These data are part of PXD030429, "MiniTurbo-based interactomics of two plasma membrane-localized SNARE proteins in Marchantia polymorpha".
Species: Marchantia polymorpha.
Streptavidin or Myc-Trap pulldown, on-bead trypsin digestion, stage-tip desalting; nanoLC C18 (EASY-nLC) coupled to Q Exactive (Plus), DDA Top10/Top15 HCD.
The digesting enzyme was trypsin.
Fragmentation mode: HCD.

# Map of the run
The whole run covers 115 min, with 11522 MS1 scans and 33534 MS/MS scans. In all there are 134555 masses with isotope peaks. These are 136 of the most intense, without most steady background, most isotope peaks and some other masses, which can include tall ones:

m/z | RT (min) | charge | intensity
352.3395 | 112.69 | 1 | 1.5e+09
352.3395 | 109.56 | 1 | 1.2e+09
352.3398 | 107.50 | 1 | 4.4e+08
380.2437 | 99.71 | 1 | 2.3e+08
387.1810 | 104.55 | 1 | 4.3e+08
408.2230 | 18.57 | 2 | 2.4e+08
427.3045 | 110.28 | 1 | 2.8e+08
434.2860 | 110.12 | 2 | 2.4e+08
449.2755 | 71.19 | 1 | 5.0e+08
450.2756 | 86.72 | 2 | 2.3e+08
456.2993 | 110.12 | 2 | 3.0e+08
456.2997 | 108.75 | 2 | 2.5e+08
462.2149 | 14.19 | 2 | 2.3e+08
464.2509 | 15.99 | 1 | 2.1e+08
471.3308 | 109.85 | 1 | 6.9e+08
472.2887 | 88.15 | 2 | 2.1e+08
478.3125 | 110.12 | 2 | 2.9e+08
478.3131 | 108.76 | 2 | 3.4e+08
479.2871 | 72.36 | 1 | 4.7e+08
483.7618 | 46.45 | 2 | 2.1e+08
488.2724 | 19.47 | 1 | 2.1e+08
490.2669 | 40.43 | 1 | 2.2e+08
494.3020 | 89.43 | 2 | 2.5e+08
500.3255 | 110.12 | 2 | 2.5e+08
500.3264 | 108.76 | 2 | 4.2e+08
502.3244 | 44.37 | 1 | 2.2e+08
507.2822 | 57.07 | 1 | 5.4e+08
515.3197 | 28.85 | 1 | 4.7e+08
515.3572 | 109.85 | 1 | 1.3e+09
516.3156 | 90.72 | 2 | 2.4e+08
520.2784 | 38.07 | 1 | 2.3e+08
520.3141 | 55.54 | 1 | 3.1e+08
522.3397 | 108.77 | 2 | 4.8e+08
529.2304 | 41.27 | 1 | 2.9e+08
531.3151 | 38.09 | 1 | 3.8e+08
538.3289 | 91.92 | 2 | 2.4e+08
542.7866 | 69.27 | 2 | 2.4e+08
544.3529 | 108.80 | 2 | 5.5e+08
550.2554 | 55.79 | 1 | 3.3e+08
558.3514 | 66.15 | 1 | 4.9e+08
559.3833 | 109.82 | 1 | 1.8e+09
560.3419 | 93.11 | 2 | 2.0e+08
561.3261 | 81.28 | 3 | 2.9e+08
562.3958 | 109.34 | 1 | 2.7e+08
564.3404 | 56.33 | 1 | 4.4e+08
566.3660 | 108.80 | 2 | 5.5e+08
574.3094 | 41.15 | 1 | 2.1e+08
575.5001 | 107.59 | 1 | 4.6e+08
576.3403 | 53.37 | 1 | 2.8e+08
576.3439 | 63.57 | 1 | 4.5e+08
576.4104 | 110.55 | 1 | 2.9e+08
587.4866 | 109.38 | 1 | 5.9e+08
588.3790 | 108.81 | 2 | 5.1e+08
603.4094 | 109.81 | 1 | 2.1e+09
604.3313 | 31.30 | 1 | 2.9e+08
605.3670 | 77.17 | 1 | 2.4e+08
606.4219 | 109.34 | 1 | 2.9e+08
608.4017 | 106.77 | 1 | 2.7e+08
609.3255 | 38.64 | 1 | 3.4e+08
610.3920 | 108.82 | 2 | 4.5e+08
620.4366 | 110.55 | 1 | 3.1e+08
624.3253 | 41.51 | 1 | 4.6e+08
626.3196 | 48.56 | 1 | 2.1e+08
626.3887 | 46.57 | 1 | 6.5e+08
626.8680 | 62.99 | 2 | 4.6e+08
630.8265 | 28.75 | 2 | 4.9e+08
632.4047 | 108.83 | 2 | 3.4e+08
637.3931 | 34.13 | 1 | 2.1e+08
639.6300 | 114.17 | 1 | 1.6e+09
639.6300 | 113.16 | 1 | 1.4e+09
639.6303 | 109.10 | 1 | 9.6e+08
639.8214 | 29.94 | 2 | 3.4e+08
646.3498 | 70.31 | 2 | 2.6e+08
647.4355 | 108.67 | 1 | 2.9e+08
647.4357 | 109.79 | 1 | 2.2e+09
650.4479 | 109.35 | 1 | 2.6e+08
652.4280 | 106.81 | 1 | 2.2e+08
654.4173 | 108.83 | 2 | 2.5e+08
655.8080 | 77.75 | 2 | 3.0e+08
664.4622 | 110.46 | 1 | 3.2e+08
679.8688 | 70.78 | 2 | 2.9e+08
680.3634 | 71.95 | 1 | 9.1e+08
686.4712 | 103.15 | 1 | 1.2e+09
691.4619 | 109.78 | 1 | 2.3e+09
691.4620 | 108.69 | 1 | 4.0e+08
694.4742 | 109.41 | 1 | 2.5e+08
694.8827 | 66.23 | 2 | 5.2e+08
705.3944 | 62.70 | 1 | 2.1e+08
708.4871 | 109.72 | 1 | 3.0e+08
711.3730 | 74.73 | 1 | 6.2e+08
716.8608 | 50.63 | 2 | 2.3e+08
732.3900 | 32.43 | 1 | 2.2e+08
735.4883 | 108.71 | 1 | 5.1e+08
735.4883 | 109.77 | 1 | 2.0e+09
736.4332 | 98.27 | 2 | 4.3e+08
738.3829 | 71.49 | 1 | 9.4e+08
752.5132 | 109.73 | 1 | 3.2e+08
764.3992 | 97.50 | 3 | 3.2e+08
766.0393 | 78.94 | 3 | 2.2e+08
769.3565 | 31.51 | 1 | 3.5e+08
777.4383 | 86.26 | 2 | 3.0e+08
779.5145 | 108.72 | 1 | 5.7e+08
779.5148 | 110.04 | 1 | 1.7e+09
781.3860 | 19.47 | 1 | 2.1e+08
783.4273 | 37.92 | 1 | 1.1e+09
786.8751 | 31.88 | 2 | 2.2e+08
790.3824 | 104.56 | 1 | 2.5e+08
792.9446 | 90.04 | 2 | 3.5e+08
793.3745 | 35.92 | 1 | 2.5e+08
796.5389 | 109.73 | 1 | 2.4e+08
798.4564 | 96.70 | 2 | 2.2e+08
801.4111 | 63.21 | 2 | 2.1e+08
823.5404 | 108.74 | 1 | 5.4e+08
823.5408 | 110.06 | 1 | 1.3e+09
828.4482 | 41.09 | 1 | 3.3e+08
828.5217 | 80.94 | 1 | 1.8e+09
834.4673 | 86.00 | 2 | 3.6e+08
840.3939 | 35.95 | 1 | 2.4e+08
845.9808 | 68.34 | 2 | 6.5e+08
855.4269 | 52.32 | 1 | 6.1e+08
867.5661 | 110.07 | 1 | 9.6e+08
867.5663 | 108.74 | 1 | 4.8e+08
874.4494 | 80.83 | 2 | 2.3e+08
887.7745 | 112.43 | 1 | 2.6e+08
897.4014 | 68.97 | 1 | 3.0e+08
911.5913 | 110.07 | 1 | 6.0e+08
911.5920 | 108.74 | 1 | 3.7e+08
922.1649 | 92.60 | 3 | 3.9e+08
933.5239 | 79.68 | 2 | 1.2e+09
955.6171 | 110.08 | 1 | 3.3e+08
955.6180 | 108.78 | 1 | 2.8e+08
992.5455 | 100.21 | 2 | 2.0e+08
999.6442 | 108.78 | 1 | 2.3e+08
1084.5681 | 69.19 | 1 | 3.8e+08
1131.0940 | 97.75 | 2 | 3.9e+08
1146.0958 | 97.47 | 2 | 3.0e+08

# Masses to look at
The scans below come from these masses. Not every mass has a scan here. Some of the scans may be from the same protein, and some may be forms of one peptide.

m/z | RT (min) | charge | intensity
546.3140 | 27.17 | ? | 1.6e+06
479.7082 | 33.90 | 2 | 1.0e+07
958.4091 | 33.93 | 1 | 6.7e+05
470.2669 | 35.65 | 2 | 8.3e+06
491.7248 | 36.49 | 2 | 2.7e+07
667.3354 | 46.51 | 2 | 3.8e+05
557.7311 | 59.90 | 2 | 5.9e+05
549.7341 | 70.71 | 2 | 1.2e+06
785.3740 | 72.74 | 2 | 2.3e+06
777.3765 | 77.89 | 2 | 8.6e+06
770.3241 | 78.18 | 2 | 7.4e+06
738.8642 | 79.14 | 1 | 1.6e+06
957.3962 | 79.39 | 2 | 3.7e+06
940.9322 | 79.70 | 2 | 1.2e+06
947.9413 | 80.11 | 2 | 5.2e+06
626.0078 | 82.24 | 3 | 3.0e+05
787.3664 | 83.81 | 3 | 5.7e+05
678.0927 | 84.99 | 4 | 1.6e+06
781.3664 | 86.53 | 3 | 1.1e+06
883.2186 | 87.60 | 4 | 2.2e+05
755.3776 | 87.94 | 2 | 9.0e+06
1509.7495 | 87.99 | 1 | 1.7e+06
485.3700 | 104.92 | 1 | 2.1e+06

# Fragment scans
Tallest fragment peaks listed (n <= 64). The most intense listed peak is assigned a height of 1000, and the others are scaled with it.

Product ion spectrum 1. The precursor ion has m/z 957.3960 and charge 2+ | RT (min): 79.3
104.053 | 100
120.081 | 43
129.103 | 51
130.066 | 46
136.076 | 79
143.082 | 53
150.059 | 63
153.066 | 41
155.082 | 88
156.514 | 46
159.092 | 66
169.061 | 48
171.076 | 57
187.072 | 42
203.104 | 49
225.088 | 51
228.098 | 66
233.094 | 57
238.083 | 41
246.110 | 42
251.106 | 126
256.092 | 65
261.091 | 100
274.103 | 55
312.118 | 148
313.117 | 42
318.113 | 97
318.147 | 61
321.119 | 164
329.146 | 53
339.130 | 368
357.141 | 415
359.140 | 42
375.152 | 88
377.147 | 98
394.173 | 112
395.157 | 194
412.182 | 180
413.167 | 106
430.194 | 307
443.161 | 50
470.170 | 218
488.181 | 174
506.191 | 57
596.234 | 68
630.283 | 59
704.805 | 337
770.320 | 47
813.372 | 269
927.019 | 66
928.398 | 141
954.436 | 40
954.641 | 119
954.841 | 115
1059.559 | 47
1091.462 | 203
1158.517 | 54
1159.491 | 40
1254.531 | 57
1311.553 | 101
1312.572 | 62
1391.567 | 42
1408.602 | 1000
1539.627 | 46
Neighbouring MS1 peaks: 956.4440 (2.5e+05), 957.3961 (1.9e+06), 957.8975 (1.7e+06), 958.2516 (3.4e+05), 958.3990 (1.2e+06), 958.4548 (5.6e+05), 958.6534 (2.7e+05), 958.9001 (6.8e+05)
Explained peaks:
y1	150.059
y2	251.106
y6	813.372
y7	928.398
y8	1091.462
y9	1254.531
y10	1311.553
y11	1408.602
y11^2	704.805
y12	1539.627
y12^2	770.320
b2	187.072
b3	274.103
b4	375.152
b5	506.191
y2-H2O	233.094
y11-NH3	1391.567
b2-H2O	169.061
b3-H2O	256.092
b4-H2O	357.141
b5-H2O	488.181
a3	246.110
int. PG	155.082
int. PGY	318.147
int. GSTM	377.147
int. PGYYD	596.234
M immonium	104.053
Y immonium	136.076
W immonium	159.092
Top candidate: EGSTMPGYYDGRYWTM - very strong

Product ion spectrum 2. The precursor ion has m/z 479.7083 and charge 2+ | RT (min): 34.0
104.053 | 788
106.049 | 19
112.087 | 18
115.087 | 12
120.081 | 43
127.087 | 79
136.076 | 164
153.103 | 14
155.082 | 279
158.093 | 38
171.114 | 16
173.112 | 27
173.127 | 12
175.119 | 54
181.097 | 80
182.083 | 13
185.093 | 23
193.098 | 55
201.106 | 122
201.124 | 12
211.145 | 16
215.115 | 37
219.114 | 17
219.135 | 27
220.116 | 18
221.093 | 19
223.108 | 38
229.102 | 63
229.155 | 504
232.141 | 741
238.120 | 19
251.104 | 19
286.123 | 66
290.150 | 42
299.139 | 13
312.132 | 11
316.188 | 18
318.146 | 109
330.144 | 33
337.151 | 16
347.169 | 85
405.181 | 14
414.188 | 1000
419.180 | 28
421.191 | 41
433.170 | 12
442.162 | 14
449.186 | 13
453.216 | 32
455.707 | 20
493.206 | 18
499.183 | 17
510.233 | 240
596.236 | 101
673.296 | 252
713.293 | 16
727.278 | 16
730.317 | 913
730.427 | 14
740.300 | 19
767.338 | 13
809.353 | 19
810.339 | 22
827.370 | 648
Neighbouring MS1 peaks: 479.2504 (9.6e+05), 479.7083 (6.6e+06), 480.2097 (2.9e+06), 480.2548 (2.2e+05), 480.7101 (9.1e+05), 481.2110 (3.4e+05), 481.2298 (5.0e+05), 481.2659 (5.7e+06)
Explained peaks:
y1	175.119
y2	232.141
y3	347.169
y4	510.233
y5	673.296
y5^2	337.151
y6	730.317
y7	827.370
y7^2	414.188
b2	229.102
b3	286.123
b4	449.186
b6	727.278
y1-NH3	158.093
y2-NH3	215.115
y3-NH3	330.144
y4-NH3	493.206
y6-NH3	713.293
y7-H2O	809.353
y7-NH3	810.339
y7-H2O^2	405.181
a2	201.106
a4	421.191
int. PG-CO	127.087
int. PG	155.082
int. GY-CO	193.098
int. GY	221.093
int. PGY	318.146
int. YYD	442.162
int. GYYD	499.183
int. PGYYD	596.236
M immonium	104.053
R-NH3 immonium	112.087
Y immonium	136.076
Top candidate: MPGYYDGR - very strong

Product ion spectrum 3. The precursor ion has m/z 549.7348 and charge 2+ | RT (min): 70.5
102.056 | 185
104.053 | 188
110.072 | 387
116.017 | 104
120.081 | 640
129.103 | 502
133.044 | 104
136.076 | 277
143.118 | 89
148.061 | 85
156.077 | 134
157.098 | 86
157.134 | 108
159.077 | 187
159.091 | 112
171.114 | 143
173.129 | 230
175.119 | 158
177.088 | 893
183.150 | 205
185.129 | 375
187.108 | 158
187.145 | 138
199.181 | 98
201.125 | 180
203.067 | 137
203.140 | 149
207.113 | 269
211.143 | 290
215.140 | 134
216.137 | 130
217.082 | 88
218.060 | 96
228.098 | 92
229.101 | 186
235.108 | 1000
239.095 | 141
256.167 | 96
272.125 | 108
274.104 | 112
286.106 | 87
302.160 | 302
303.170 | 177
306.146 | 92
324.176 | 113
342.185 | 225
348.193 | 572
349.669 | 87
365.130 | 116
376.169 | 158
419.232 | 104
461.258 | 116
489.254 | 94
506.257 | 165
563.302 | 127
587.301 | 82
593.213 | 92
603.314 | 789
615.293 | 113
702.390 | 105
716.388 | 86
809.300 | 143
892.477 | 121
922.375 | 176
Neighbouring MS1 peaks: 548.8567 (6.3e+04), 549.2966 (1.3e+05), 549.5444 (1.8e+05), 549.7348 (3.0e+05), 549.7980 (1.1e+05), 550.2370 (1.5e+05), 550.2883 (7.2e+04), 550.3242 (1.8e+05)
Explained peaks:
y2	177.088
b2	211.143
b3	342.185
b4	489.254
b8	922.375
y2-H2O	159.077
y3-H2O	274.104
b3-H2O	324.176
a2	183.150
a4	461.258
int. FGC[Carbamidomethyl]	365.130
int. PMF	376.169
M immonium	104.053
F immonium	120.081
C(cam) immonium	133.044
Top candidate: LPMFGC[Carbamidomethyl]TDSA - weak

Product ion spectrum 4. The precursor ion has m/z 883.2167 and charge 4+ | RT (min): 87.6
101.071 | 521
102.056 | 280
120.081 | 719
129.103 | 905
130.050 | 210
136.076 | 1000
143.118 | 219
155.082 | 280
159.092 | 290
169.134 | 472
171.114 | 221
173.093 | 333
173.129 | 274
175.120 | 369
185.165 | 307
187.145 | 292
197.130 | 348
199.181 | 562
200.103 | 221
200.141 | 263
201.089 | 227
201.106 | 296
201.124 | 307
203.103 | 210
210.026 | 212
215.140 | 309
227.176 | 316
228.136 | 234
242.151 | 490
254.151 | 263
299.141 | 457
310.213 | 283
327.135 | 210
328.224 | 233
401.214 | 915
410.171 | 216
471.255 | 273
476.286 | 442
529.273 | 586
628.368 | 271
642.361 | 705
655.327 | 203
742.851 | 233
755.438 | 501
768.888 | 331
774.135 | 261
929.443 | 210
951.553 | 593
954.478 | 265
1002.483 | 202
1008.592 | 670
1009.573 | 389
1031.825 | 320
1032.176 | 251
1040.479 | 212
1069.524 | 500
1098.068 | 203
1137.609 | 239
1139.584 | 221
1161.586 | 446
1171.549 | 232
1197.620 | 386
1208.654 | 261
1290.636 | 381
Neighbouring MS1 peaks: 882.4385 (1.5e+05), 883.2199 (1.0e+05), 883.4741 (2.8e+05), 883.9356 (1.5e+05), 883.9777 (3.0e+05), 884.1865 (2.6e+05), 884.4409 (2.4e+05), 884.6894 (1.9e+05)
Explained peaks:
y1	175.120
y3	401.214
y4	529.273
y5	642.361
y6	755.438
y8	951.553
y8^2	476.286
y9	1008.592
y10	1137.609
y11	1208.654
y33^3	1139.584
b2	227.176
b3	328.224
b23^2	1161.586
b3-H2O	310.213
a2	199.181
int. AGV	228.136
int. GPV	254.151
Q immonium	101.071
E immonium	102.056
Top candidate: LLTLGLIDPHDSISHPAGVADAQAEGPVLLQPER - strong

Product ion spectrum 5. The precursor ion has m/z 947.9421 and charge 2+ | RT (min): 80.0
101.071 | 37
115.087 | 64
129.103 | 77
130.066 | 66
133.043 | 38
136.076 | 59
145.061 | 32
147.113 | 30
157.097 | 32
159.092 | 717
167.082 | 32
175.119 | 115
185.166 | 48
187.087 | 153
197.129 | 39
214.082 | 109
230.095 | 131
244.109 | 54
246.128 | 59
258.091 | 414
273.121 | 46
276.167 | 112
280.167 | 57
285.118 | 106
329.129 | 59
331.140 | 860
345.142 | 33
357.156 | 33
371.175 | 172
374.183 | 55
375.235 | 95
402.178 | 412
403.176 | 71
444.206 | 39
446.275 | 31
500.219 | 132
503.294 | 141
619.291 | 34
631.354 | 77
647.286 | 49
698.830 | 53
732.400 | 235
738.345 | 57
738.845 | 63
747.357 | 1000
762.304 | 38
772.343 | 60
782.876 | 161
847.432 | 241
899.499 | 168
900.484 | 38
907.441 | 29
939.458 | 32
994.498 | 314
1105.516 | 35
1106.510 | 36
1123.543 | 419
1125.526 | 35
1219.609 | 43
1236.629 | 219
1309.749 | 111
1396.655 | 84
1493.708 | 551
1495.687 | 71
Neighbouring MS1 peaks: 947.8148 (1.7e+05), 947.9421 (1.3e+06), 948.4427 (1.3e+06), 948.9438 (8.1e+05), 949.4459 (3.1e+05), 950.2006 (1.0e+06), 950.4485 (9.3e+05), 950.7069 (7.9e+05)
Explained peaks:
y1	175.119
y2	276.167
y3	375.235
y4	446.275
y5	503.294
y6	631.354
y7	732.400
y8	847.432
y9	994.498
y10	1123.543
y11	1236.629
y12	1396.655
y12^2	698.830
y13	1493.708
y13^2	747.357
y14^2	782.876
b2	145.061
b3	331.140
b4	402.178
b7	772.343
y10-NH3	1106.510
y11-NH3	1219.609
y13-H2O^2	738.345
y13-NH3^2	738.845
a4	374.183
int. PC[Carbamidomethyl]-CO	230.095
int. GW	244.109
int. PC[Carbamidomethyl]	258.091
int. APC[Carbamidomethyl]	329.129
int. DTQ	345.142
int. PC[Carbamidomethyl]I	371.175
int. PC[Carbamidomethyl]IE	500.219
int. PC[Carbamidomethyl]IEF	647.286
Q immonium	101.071
C(cam) immonium	133.043
W immonium	159.092
Top candidate: SGWAPC[Carbamidomethyl]IEFDTQGAVTR - very strong

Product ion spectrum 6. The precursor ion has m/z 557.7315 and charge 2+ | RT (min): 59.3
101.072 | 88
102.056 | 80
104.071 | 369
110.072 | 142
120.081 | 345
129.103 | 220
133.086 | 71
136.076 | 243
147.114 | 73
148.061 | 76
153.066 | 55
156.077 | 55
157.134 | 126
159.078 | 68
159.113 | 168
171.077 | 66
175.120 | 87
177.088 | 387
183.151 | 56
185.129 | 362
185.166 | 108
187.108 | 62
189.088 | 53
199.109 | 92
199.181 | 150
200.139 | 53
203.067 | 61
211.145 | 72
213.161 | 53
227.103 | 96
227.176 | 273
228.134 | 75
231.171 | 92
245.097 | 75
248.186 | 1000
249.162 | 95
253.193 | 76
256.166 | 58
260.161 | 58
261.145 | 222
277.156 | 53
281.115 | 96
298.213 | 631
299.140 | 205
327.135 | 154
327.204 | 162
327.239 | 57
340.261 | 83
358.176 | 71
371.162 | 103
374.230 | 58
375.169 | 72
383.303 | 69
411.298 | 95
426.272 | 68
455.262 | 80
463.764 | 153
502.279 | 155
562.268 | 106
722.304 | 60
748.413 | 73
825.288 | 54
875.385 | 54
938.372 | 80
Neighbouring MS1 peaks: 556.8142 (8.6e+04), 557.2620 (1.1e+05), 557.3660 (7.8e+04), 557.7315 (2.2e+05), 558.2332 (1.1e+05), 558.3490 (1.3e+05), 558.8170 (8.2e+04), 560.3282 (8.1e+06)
Explained peaks:
y2	177.088
b2	211.145
b3	358.176
b5	562.268
b6	722.304
b8	938.372
y2-H2O	159.078
a2	183.151
F immonium	120.081
Top candidate: LPM[Oxidation]FGC[Carbamidomethyl]TDSA - moderate

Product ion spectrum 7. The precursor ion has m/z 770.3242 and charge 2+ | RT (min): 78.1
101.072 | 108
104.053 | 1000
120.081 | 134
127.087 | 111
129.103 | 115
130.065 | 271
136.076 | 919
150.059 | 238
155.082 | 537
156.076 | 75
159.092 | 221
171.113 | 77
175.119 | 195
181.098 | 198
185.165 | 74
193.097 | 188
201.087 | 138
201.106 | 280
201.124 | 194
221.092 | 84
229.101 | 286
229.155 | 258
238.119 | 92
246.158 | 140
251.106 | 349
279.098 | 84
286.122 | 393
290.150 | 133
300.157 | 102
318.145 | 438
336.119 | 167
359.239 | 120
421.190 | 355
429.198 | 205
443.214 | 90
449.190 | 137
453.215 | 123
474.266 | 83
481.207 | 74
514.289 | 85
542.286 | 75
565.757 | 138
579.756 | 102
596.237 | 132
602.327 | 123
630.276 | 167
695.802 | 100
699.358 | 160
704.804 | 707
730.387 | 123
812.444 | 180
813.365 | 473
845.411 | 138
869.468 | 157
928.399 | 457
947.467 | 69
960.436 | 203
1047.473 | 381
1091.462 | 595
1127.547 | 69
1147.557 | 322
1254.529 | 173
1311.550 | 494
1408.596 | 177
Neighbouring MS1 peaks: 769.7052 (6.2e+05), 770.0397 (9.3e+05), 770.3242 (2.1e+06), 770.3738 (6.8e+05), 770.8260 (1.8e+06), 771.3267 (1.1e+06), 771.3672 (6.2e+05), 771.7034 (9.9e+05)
Relative to scan 1, this peptide measures about 374.14 Da lighter. Shared peaks include that scan's y2, y6, y7, y8, y9, y10, y11 and y11^2.
Explained peaks:
y1	150.059
y2	251.106
y6	813.365
y7	928.399
y8	1091.462
y9	1254.529
y10	1311.550
y11	1408.596
y11^2	704.804
b2	229.101
b3	286.122
b4	449.190
b11^2	695.802
a2	201.106
a4	421.190
int. PG-CO	127.087
int. PG	155.082
int. GY-CO	193.097
int. GY	221.092
int. YD	279.098
int. PGY	318.145
int. YDG	336.119
int. PGYY	481.207
int. PGYYD	596.237
M immonium	104.053
Y immonium	136.076
W immonium	159.092
Top candidate: MPGYYDGRYWTM - very strong

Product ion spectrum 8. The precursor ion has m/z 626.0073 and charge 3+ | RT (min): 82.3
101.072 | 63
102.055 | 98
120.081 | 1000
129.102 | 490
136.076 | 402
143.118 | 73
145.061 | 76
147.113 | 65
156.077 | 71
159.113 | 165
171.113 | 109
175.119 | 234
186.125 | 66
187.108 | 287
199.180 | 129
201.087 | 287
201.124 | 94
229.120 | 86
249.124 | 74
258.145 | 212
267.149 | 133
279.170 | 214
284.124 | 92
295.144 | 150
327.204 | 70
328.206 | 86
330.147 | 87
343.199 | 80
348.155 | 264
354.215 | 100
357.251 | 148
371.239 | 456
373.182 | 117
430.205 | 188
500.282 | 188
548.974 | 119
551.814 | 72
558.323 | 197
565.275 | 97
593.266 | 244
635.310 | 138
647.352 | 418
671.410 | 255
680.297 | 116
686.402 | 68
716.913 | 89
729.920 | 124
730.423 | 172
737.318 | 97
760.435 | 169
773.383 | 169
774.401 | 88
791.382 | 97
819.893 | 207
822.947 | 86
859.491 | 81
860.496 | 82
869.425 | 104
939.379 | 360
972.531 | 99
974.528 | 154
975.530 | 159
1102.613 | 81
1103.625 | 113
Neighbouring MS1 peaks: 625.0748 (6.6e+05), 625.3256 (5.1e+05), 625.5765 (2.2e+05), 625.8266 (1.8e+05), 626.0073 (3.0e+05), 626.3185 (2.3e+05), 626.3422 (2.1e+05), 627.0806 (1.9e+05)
Explained peaks:
y1	147.113
y3	357.251
y5	558.323
y6	671.410
y9	972.531
b2	201.087
b7	791.382
y1-H2O	129.102
y6-H2O^2	327.204
b7-H2O	773.383
a1	102.055
Y immonium	136.076
Top candidate: EAKEYGLIDSVISNPLK - strong

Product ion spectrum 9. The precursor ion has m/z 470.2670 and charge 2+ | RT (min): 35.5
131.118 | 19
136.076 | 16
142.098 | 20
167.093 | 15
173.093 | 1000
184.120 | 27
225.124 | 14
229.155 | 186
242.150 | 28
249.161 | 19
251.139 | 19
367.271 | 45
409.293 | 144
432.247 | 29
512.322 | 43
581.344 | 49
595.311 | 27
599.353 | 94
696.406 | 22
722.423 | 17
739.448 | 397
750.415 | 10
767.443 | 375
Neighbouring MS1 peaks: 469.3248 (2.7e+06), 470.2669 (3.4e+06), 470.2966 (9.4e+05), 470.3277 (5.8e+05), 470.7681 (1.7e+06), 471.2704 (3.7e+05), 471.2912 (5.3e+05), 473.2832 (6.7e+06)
Explained peaks: -
Top candidate: unknown

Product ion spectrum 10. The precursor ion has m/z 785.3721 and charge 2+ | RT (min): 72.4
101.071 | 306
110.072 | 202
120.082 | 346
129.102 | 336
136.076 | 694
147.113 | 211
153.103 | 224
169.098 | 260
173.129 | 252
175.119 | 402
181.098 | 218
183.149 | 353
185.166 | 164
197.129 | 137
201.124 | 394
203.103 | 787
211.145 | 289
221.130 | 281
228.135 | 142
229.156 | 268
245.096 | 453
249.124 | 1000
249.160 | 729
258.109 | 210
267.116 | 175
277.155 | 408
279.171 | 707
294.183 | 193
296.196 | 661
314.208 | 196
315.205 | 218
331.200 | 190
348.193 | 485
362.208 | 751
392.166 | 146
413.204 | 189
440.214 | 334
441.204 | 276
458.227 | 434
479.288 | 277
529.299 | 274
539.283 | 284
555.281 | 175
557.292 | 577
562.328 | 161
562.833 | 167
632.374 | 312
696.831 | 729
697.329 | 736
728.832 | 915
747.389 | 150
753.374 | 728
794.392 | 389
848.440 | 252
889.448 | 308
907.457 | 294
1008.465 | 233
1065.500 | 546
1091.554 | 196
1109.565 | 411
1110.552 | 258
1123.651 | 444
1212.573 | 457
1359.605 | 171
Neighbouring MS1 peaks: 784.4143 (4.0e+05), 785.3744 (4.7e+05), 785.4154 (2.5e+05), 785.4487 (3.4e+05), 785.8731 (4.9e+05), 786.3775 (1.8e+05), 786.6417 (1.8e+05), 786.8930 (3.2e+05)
Explained peaks:
y1	175.119
y6	632.374
y8	848.440
y10	1065.500
y11	1212.573
y12	1359.605
y13^2	728.832
b2	211.145
y13-CH4SO^2	696.831
b3-CH4SO	294.183
a2	183.149
precursor-CH4SO^2	753.374
F immonium	120.082
y13-CH4SO^2 iso1	697.329
Top candidate: LPM[Oxidation]FGC[Carbamidomethyl]TDSASVLR - very strong

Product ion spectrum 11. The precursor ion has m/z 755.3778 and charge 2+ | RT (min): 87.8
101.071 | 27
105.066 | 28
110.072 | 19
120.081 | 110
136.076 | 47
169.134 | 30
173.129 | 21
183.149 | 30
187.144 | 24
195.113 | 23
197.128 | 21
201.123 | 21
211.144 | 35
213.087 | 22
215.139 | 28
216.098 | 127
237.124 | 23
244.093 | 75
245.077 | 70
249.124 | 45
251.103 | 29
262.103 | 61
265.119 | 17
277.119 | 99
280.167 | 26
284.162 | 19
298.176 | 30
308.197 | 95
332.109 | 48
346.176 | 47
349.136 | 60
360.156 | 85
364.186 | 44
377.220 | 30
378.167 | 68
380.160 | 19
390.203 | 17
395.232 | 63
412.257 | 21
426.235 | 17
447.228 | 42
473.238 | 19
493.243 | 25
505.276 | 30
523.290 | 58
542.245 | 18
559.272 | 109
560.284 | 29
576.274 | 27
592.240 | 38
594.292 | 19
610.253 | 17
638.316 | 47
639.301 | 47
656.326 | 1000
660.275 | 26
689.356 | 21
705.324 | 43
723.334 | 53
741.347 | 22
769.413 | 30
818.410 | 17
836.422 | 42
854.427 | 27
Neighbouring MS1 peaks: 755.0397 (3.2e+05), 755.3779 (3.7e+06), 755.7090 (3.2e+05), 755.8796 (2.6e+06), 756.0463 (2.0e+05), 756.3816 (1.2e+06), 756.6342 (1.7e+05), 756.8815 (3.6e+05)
Explained peaks:
y2	262.103
y3	349.136
y5	559.272
y6	656.326
y7	769.413
b2	277.119
b3	378.167
b6	741.347
b7	854.427
y2-H2O	244.093
y2-NH3	245.077
y3-NH3	332.109
y5-NH3	542.245
y6-H2O	638.316
y6-NH3	639.301
b3-H2O	360.156
b4-H2O	473.238
b6-H2O	723.334
b7-H2O	836.422
a2	249.124
int. LS-CO	173.129
int. LP-CO	183.149
int. TL-CO	187.144
int. PP	195.113
int. TL-H2O	197.128
int. LS	201.123
int. LP	211.144
int. TL	215.139
int. SQ	216.098
int. SY	251.103
int. PLS-H2O	280.167
int. PLS	298.176
int. LPP	308.197
int. LSY-H2O	346.176
int. LSY	364.186
int. PPLS	395.232
int. PLSQ	426.235
int. PPLSQ	523.290
Q immonium	101.071
F immonium	120.081
Y immonium	136.076
Top candidate: FETLSYLPPLSQD - very strong

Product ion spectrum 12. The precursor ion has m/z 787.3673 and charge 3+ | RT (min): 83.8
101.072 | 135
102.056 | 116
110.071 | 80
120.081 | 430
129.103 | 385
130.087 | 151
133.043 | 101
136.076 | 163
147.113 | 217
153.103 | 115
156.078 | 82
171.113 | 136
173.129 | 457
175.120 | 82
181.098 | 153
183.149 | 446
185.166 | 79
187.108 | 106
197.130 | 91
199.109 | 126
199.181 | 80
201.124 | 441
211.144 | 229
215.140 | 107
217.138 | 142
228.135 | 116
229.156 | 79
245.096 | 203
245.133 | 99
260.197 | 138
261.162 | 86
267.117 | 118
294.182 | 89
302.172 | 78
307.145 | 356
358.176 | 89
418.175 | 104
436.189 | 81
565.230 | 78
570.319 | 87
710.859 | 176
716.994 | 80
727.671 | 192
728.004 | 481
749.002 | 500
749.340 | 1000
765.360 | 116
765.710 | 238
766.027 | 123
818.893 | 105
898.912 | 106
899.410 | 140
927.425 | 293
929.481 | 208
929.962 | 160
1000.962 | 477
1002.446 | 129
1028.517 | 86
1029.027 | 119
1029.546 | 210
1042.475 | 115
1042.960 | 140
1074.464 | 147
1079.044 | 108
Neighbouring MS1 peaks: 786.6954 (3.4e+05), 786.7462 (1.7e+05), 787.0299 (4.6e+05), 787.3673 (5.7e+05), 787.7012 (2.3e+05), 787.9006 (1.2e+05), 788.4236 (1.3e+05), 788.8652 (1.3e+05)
Explained peaks:
y1	147.113
y2	307.145
y3	436.189
y4	565.230
y12^2	710.859
y14^2	818.893
y15^2	898.912
y16^2	927.425
y17^2	1000.962
y18^2	1074.464
y19^3	749.002
b2	211.144
b3	358.176
y1-H2O	129.103
y1-NH3	130.087
y3-H2O	418.175
y18-CH4SO^2	1042.475
b3-CH4SO	294.182
a2	183.149
E immonium	102.056
F immonium	120.081
C(cam) immonium	133.043
y19^3 iso1	749.340
y15^2 iso1	899.410
Top candidate: LPM[Oxidation]FGC[Carbamidomethyl]TDSASVLREIEEC[Carbamidomethyl]K isolated at M+2 - very strong

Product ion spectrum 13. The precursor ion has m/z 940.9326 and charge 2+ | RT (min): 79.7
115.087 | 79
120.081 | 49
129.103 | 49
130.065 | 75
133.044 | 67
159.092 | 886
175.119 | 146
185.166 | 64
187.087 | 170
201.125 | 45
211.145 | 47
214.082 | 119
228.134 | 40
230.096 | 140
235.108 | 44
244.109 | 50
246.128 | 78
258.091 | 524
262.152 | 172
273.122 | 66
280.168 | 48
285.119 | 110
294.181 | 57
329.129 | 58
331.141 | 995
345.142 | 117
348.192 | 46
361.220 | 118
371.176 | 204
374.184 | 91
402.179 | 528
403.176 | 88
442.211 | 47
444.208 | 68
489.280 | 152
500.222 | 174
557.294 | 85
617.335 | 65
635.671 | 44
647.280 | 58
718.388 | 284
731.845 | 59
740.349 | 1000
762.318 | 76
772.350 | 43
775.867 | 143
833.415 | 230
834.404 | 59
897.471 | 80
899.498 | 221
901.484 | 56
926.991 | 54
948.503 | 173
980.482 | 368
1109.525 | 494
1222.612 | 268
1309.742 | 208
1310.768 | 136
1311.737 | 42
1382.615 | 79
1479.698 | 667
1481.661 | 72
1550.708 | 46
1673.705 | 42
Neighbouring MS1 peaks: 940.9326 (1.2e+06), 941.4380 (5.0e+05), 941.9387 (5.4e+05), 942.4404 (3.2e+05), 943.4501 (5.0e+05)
Explained peaks:
y1	175.119
y2	262.152
y3	361.220
y5	489.280
y6	617.335
y7	718.388
y8	833.415
y9	980.482
y10	1109.525
y11	1222.612
y13	1479.698
y13^2	740.349
y14^2	775.867
b3	331.141
b4	402.179
b7	772.350
y13-NH3^2	731.845
a4	374.184
int. GAV	228.134
int. PC[Carbamidomethyl]-CO	230.096
int. GW	244.109
int. PC[Carbamidomethyl]	258.091
int. APC[Carbamidomethyl]	329.129
int. DTQ	345.142
int. PC[Carbamidomethyl]I	371.176
int. APC[Carbamidomethyl]I	442.211
int. PC[Carbamidomethyl]IE	500.222
int. PC[Carbamidomethyl]IEFD	762.318
F immonium	120.081
C(cam) immonium	133.044
W immonium	159.092
Top candidate: SGWAPC[Carbamidomethyl]IEFDTQGAVSR - very strong

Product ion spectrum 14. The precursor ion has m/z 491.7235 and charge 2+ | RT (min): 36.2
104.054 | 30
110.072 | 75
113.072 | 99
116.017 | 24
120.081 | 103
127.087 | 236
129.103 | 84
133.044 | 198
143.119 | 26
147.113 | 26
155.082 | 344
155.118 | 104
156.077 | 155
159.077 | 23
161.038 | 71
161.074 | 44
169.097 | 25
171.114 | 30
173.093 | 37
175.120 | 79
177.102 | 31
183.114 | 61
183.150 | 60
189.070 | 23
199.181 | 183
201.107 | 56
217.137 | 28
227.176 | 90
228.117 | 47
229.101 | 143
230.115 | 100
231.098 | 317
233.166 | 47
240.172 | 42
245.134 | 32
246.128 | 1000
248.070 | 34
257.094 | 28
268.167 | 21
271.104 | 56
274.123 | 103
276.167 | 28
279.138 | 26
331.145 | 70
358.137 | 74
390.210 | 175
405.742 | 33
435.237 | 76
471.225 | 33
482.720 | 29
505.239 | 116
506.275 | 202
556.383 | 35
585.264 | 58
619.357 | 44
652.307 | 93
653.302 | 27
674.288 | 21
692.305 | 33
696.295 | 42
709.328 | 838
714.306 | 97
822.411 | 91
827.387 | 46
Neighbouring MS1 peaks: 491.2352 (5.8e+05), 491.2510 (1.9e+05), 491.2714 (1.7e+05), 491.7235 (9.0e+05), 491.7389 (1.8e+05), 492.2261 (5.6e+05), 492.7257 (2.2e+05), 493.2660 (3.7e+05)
Explained peaks:
y1	175.120
y2	276.167
y3	390.210
y4	505.239
y5	652.307
y6	709.328
y7	822.411
b2	274.123
b3	331.145
y6-NH3	692.305
a1	133.044
a2	246.128
precursor-H2O^2	482.720
int. LG-CO	143.119
int. LG	171.114
F immonium	120.081
Top candidate: C[Carbamidomethyl]LGFDNTR - very strong

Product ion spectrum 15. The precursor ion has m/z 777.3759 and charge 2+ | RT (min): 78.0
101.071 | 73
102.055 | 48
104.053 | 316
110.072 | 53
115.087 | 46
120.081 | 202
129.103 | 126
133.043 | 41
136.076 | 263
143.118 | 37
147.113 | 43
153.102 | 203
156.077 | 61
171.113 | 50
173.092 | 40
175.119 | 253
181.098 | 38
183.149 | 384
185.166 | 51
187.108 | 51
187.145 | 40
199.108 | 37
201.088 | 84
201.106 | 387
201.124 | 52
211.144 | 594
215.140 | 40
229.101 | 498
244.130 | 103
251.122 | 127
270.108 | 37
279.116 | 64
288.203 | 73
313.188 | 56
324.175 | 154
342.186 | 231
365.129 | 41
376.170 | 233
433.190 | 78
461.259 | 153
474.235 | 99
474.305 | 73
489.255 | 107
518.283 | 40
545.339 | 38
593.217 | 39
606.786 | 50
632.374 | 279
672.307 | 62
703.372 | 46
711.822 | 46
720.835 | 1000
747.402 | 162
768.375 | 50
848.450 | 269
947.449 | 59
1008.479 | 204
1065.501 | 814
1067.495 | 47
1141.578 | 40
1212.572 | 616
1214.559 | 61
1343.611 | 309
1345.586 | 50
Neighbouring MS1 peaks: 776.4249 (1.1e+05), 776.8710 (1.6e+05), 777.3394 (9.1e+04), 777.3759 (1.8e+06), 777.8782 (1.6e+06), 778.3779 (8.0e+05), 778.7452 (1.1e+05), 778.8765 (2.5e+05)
Against scan 10, this peptide measures about 15.99 Da lighter. Shared peaks include that scan's b2, y1, y6, y8, y10 and y11. Shifted by that mass, divided by the ion's charge: scan 10's y12 to 1343.611, y13^2 to 720.835.
Explained peaks:
y1	175.119
y2	288.203
y4	474.305
y5	545.339
y6	632.374
y7	747.402
y8	848.450
y9	1008.479
y10	1065.501
y11	1212.572
y11^2	606.786
y12	1343.611
y12^2	672.307
y13^2	720.835
b2	211.144
b3	342.186
b4	489.255
b3-H2O	324.175
a2	183.149
a4	461.259
precursor-H2O^2	768.375
int. SV	187.108
int. PM-CO	201.106
int. PM	229.101
int. MF-CO	251.122
int. MF	279.116
int. FGC[Carbamidomethyl]	365.129
int. PMF	376.170
int. PMFG	433.190
M immonium	104.053
F immonium	120.081
C(cam) immonium	133.043
Top candidate: LPMFGC[Carbamidomethyl]TDSASVLR - very strong

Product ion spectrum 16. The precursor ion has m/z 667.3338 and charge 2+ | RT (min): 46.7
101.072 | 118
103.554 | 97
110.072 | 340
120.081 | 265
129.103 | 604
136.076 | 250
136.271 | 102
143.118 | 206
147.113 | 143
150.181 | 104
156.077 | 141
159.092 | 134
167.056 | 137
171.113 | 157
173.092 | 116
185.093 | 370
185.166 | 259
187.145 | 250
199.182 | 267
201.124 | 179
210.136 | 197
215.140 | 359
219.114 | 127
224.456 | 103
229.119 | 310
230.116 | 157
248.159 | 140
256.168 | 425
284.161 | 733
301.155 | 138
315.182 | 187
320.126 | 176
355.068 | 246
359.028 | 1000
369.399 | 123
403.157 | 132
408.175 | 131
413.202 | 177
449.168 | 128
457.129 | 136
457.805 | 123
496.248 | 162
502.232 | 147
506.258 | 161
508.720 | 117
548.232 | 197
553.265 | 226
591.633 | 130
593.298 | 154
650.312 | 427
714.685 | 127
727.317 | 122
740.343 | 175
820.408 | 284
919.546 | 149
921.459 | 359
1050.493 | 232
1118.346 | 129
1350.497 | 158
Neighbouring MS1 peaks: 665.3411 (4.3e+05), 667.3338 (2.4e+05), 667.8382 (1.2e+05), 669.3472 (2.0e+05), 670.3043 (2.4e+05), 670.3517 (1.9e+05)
Explained peaks:
y1	147.113
y5	506.258
y6	593.298
y7	650.312
y9	820.408
y10	921.459
y11	1050.493
b2	185.093
b3	284.161
b4	413.202
y1-H2O	129.103
b5-H2O	496.248
b6-H2O	553.265
a3	256.168
Q immonium	101.072
Top candidate: [Acetyl]-AAVETGLGSSGQSK - very strong

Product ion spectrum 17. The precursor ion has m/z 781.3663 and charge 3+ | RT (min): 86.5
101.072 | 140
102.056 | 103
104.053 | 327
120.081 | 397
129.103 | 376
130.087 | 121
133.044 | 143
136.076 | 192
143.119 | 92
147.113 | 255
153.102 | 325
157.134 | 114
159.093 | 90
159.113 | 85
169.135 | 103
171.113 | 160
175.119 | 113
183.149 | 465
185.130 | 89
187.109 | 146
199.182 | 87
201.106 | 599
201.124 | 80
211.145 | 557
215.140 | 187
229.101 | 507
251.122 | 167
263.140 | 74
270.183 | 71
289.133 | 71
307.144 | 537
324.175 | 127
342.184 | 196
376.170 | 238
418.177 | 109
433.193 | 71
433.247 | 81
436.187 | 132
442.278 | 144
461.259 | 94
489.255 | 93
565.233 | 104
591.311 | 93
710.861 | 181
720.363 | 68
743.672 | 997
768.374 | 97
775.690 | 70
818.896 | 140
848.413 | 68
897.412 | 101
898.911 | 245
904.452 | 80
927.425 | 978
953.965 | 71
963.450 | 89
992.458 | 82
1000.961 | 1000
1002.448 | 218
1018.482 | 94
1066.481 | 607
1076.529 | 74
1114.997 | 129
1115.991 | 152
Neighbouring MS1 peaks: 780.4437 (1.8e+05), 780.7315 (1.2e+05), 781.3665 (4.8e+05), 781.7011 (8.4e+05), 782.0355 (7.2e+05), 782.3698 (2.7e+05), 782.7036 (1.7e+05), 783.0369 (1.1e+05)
Compared with scan 15, this peptide measures about 788.34 Da heavier. Recurring here: that scan's b2, b3 and b4. Moved by the same mass, divided by the ion's charge: scan 15's y1 to 963.450 (y7 here), y11^2 to 1000.961 (y17^2 here), y12^2 to 1066.481 (y18^2 here), y13^2 to 1114.997 (y19^2 here).
Explained peaks:
y1	147.113
y2	307.144
y3	436.187
y4	565.233
y7	963.450
y12^2	710.861
y14^2	818.896
y15^2	898.911
y16^2	927.425
y17^2	1000.961
y18^2	1066.481
y19^2	1114.997
y19^3	743.672
b2	211.145
b3	342.184
b4	489.255
b14^2	768.374
b17^2	953.965
b18^2	1018.482
y1-H2O	129.103
y1-NH3	130.087
y2-H2O	289.133
y3-H2O	418.177
b3-H2O	324.175
a2	183.149
a4	461.259
precursor-NH3^3	775.690
int. SV-CO	159.113
int. SV	187.109
int. PM-CO	201.106
int. PM	229.101
int. PMF	376.170
int. PMFG	433.193
E immonium	102.056
M immonium	104.053
F immonium	120.081
C(cam) immonium	133.044
Top candidate: LPMFGC[Carbamidomethyl]TDSASVLREIEEC[Carbamidomethyl]K - very strong

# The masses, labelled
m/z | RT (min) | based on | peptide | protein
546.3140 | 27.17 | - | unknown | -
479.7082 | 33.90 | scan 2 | MPGYYDGR | Ribulose bisphosphate carboxylase small subunit domain-containing protein (A0AAF6B6U5)
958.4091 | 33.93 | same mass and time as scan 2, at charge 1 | MPGYYDGR | Ribulose bisphosphate carboxylase small subunit domain-containing protein (A0AAF6B6U5)
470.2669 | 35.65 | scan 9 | unknown | -
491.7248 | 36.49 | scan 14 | C[Carbamidomethyl]LGFDNTR | Ribulose bisphosphate carboxylase small subunit domain-containing protein (A0AAF6B6U5)
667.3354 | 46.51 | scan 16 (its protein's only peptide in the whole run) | [Acetyl]-AAVETGLGSSGQSK | MSP domain-containing protein (A0A176VWD1) (rests on one peptide)
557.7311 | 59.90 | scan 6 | LPM[Oxidation]FGC[Carbamidomethyl]TDSA (uncertain) | Ribulose bisphosphate carboxylase small subunit domain-containing protein (A0AAF6B6U5), if the peptide is right
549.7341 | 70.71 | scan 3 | LPMFGC[Carbamidomethyl]TDSA (uncertain) | Ribulose bisphosphate carboxylase small subunit domain-containing protein (A0AAF6B6U5), if the peptide is right
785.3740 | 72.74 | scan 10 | LPM[Oxidation]FGC[Carbamidomethyl]TDSASVLR | Ribulose bisphosphate carboxylase small subunit domain-containing protein (A0AAF6B6U5)
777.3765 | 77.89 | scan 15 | LPMFGC[Carbamidomethyl]TDSASVLR | Ribulose bisphosphate carboxylase small subunit domain-containing protein (A0AAF6B6U5)
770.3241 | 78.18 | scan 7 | MPGYYDGRYWTM | Ribulose bisphosphate carboxylase small subunit domain-containing protein (A0AAF6B6U5)
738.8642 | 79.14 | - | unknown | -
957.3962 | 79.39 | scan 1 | EGSTMPGYYDGRYWTM | Ribulose bisphosphate carboxylase small subunit domain-containing protein (A0AAF6B6U5)
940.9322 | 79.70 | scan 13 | SGWAPC[Carbamidomethyl]IEFDTQGAVSR | a variant or close relative of Ribulose bisphosphate carboxylase small subunit domain-containing protein (A0AAF6B6U5)
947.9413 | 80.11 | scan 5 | SGWAPC[Carbamidomethyl]IEFDTQGAVTR | Ribulose bisphosphate carboxylase small subunit domain-containing protein (A0AAF6B6U5)
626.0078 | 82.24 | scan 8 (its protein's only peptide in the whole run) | EAKEYGLIDSVISNPLK | ATP-dependent Clp protease proteolytic subunit (A0A176VUW5) (rests on one peptide)
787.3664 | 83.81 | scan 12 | LPM[Oxidation]FGC[Carbamidomethyl]TDSASVLREIEEC[Carbamidomethyl]K isolated at M+2 | Ribulose bisphosphate carboxylase small subunit domain-containing protein (A0AAF6B6U5)
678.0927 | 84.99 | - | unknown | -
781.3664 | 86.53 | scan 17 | LPMFGC[Carbamidomethyl]TDSASVLREIEEC[Carbamidomethyl]K | Ribulose bisphosphate carboxylase small subunit domain-containing protein (A0AAF6B6U5)
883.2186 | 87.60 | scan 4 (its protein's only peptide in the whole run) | LLTLGLIDPHDSISHPAGVADAQAEGPVLLQPER | TBCC domain-containing protein 1 (A0A176VKM6) (rests on one peptide)
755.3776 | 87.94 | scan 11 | FETLSYLPPLSQD | Ribulose bisphosphate carboxylase small subunit domain-containing protein (A0AAF6B6U5)
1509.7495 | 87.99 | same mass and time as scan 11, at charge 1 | FETLSYLPPLSQD | Ribulose bisphosphate carboxylase small subunit domain-containing protein (A0AAF6B6U5)
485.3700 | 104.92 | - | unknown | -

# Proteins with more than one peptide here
- Scans 1, 2, 5, 7, 10, 11, 12, 13, 14, 15 and 17: 9 peptides of Ribulose bisphosphate carboxylase small subunit domain-containing protein (Mp_4g06040, A0AAF6B6U5) or of its close relatives. Scans 3 and 6 may belong here too.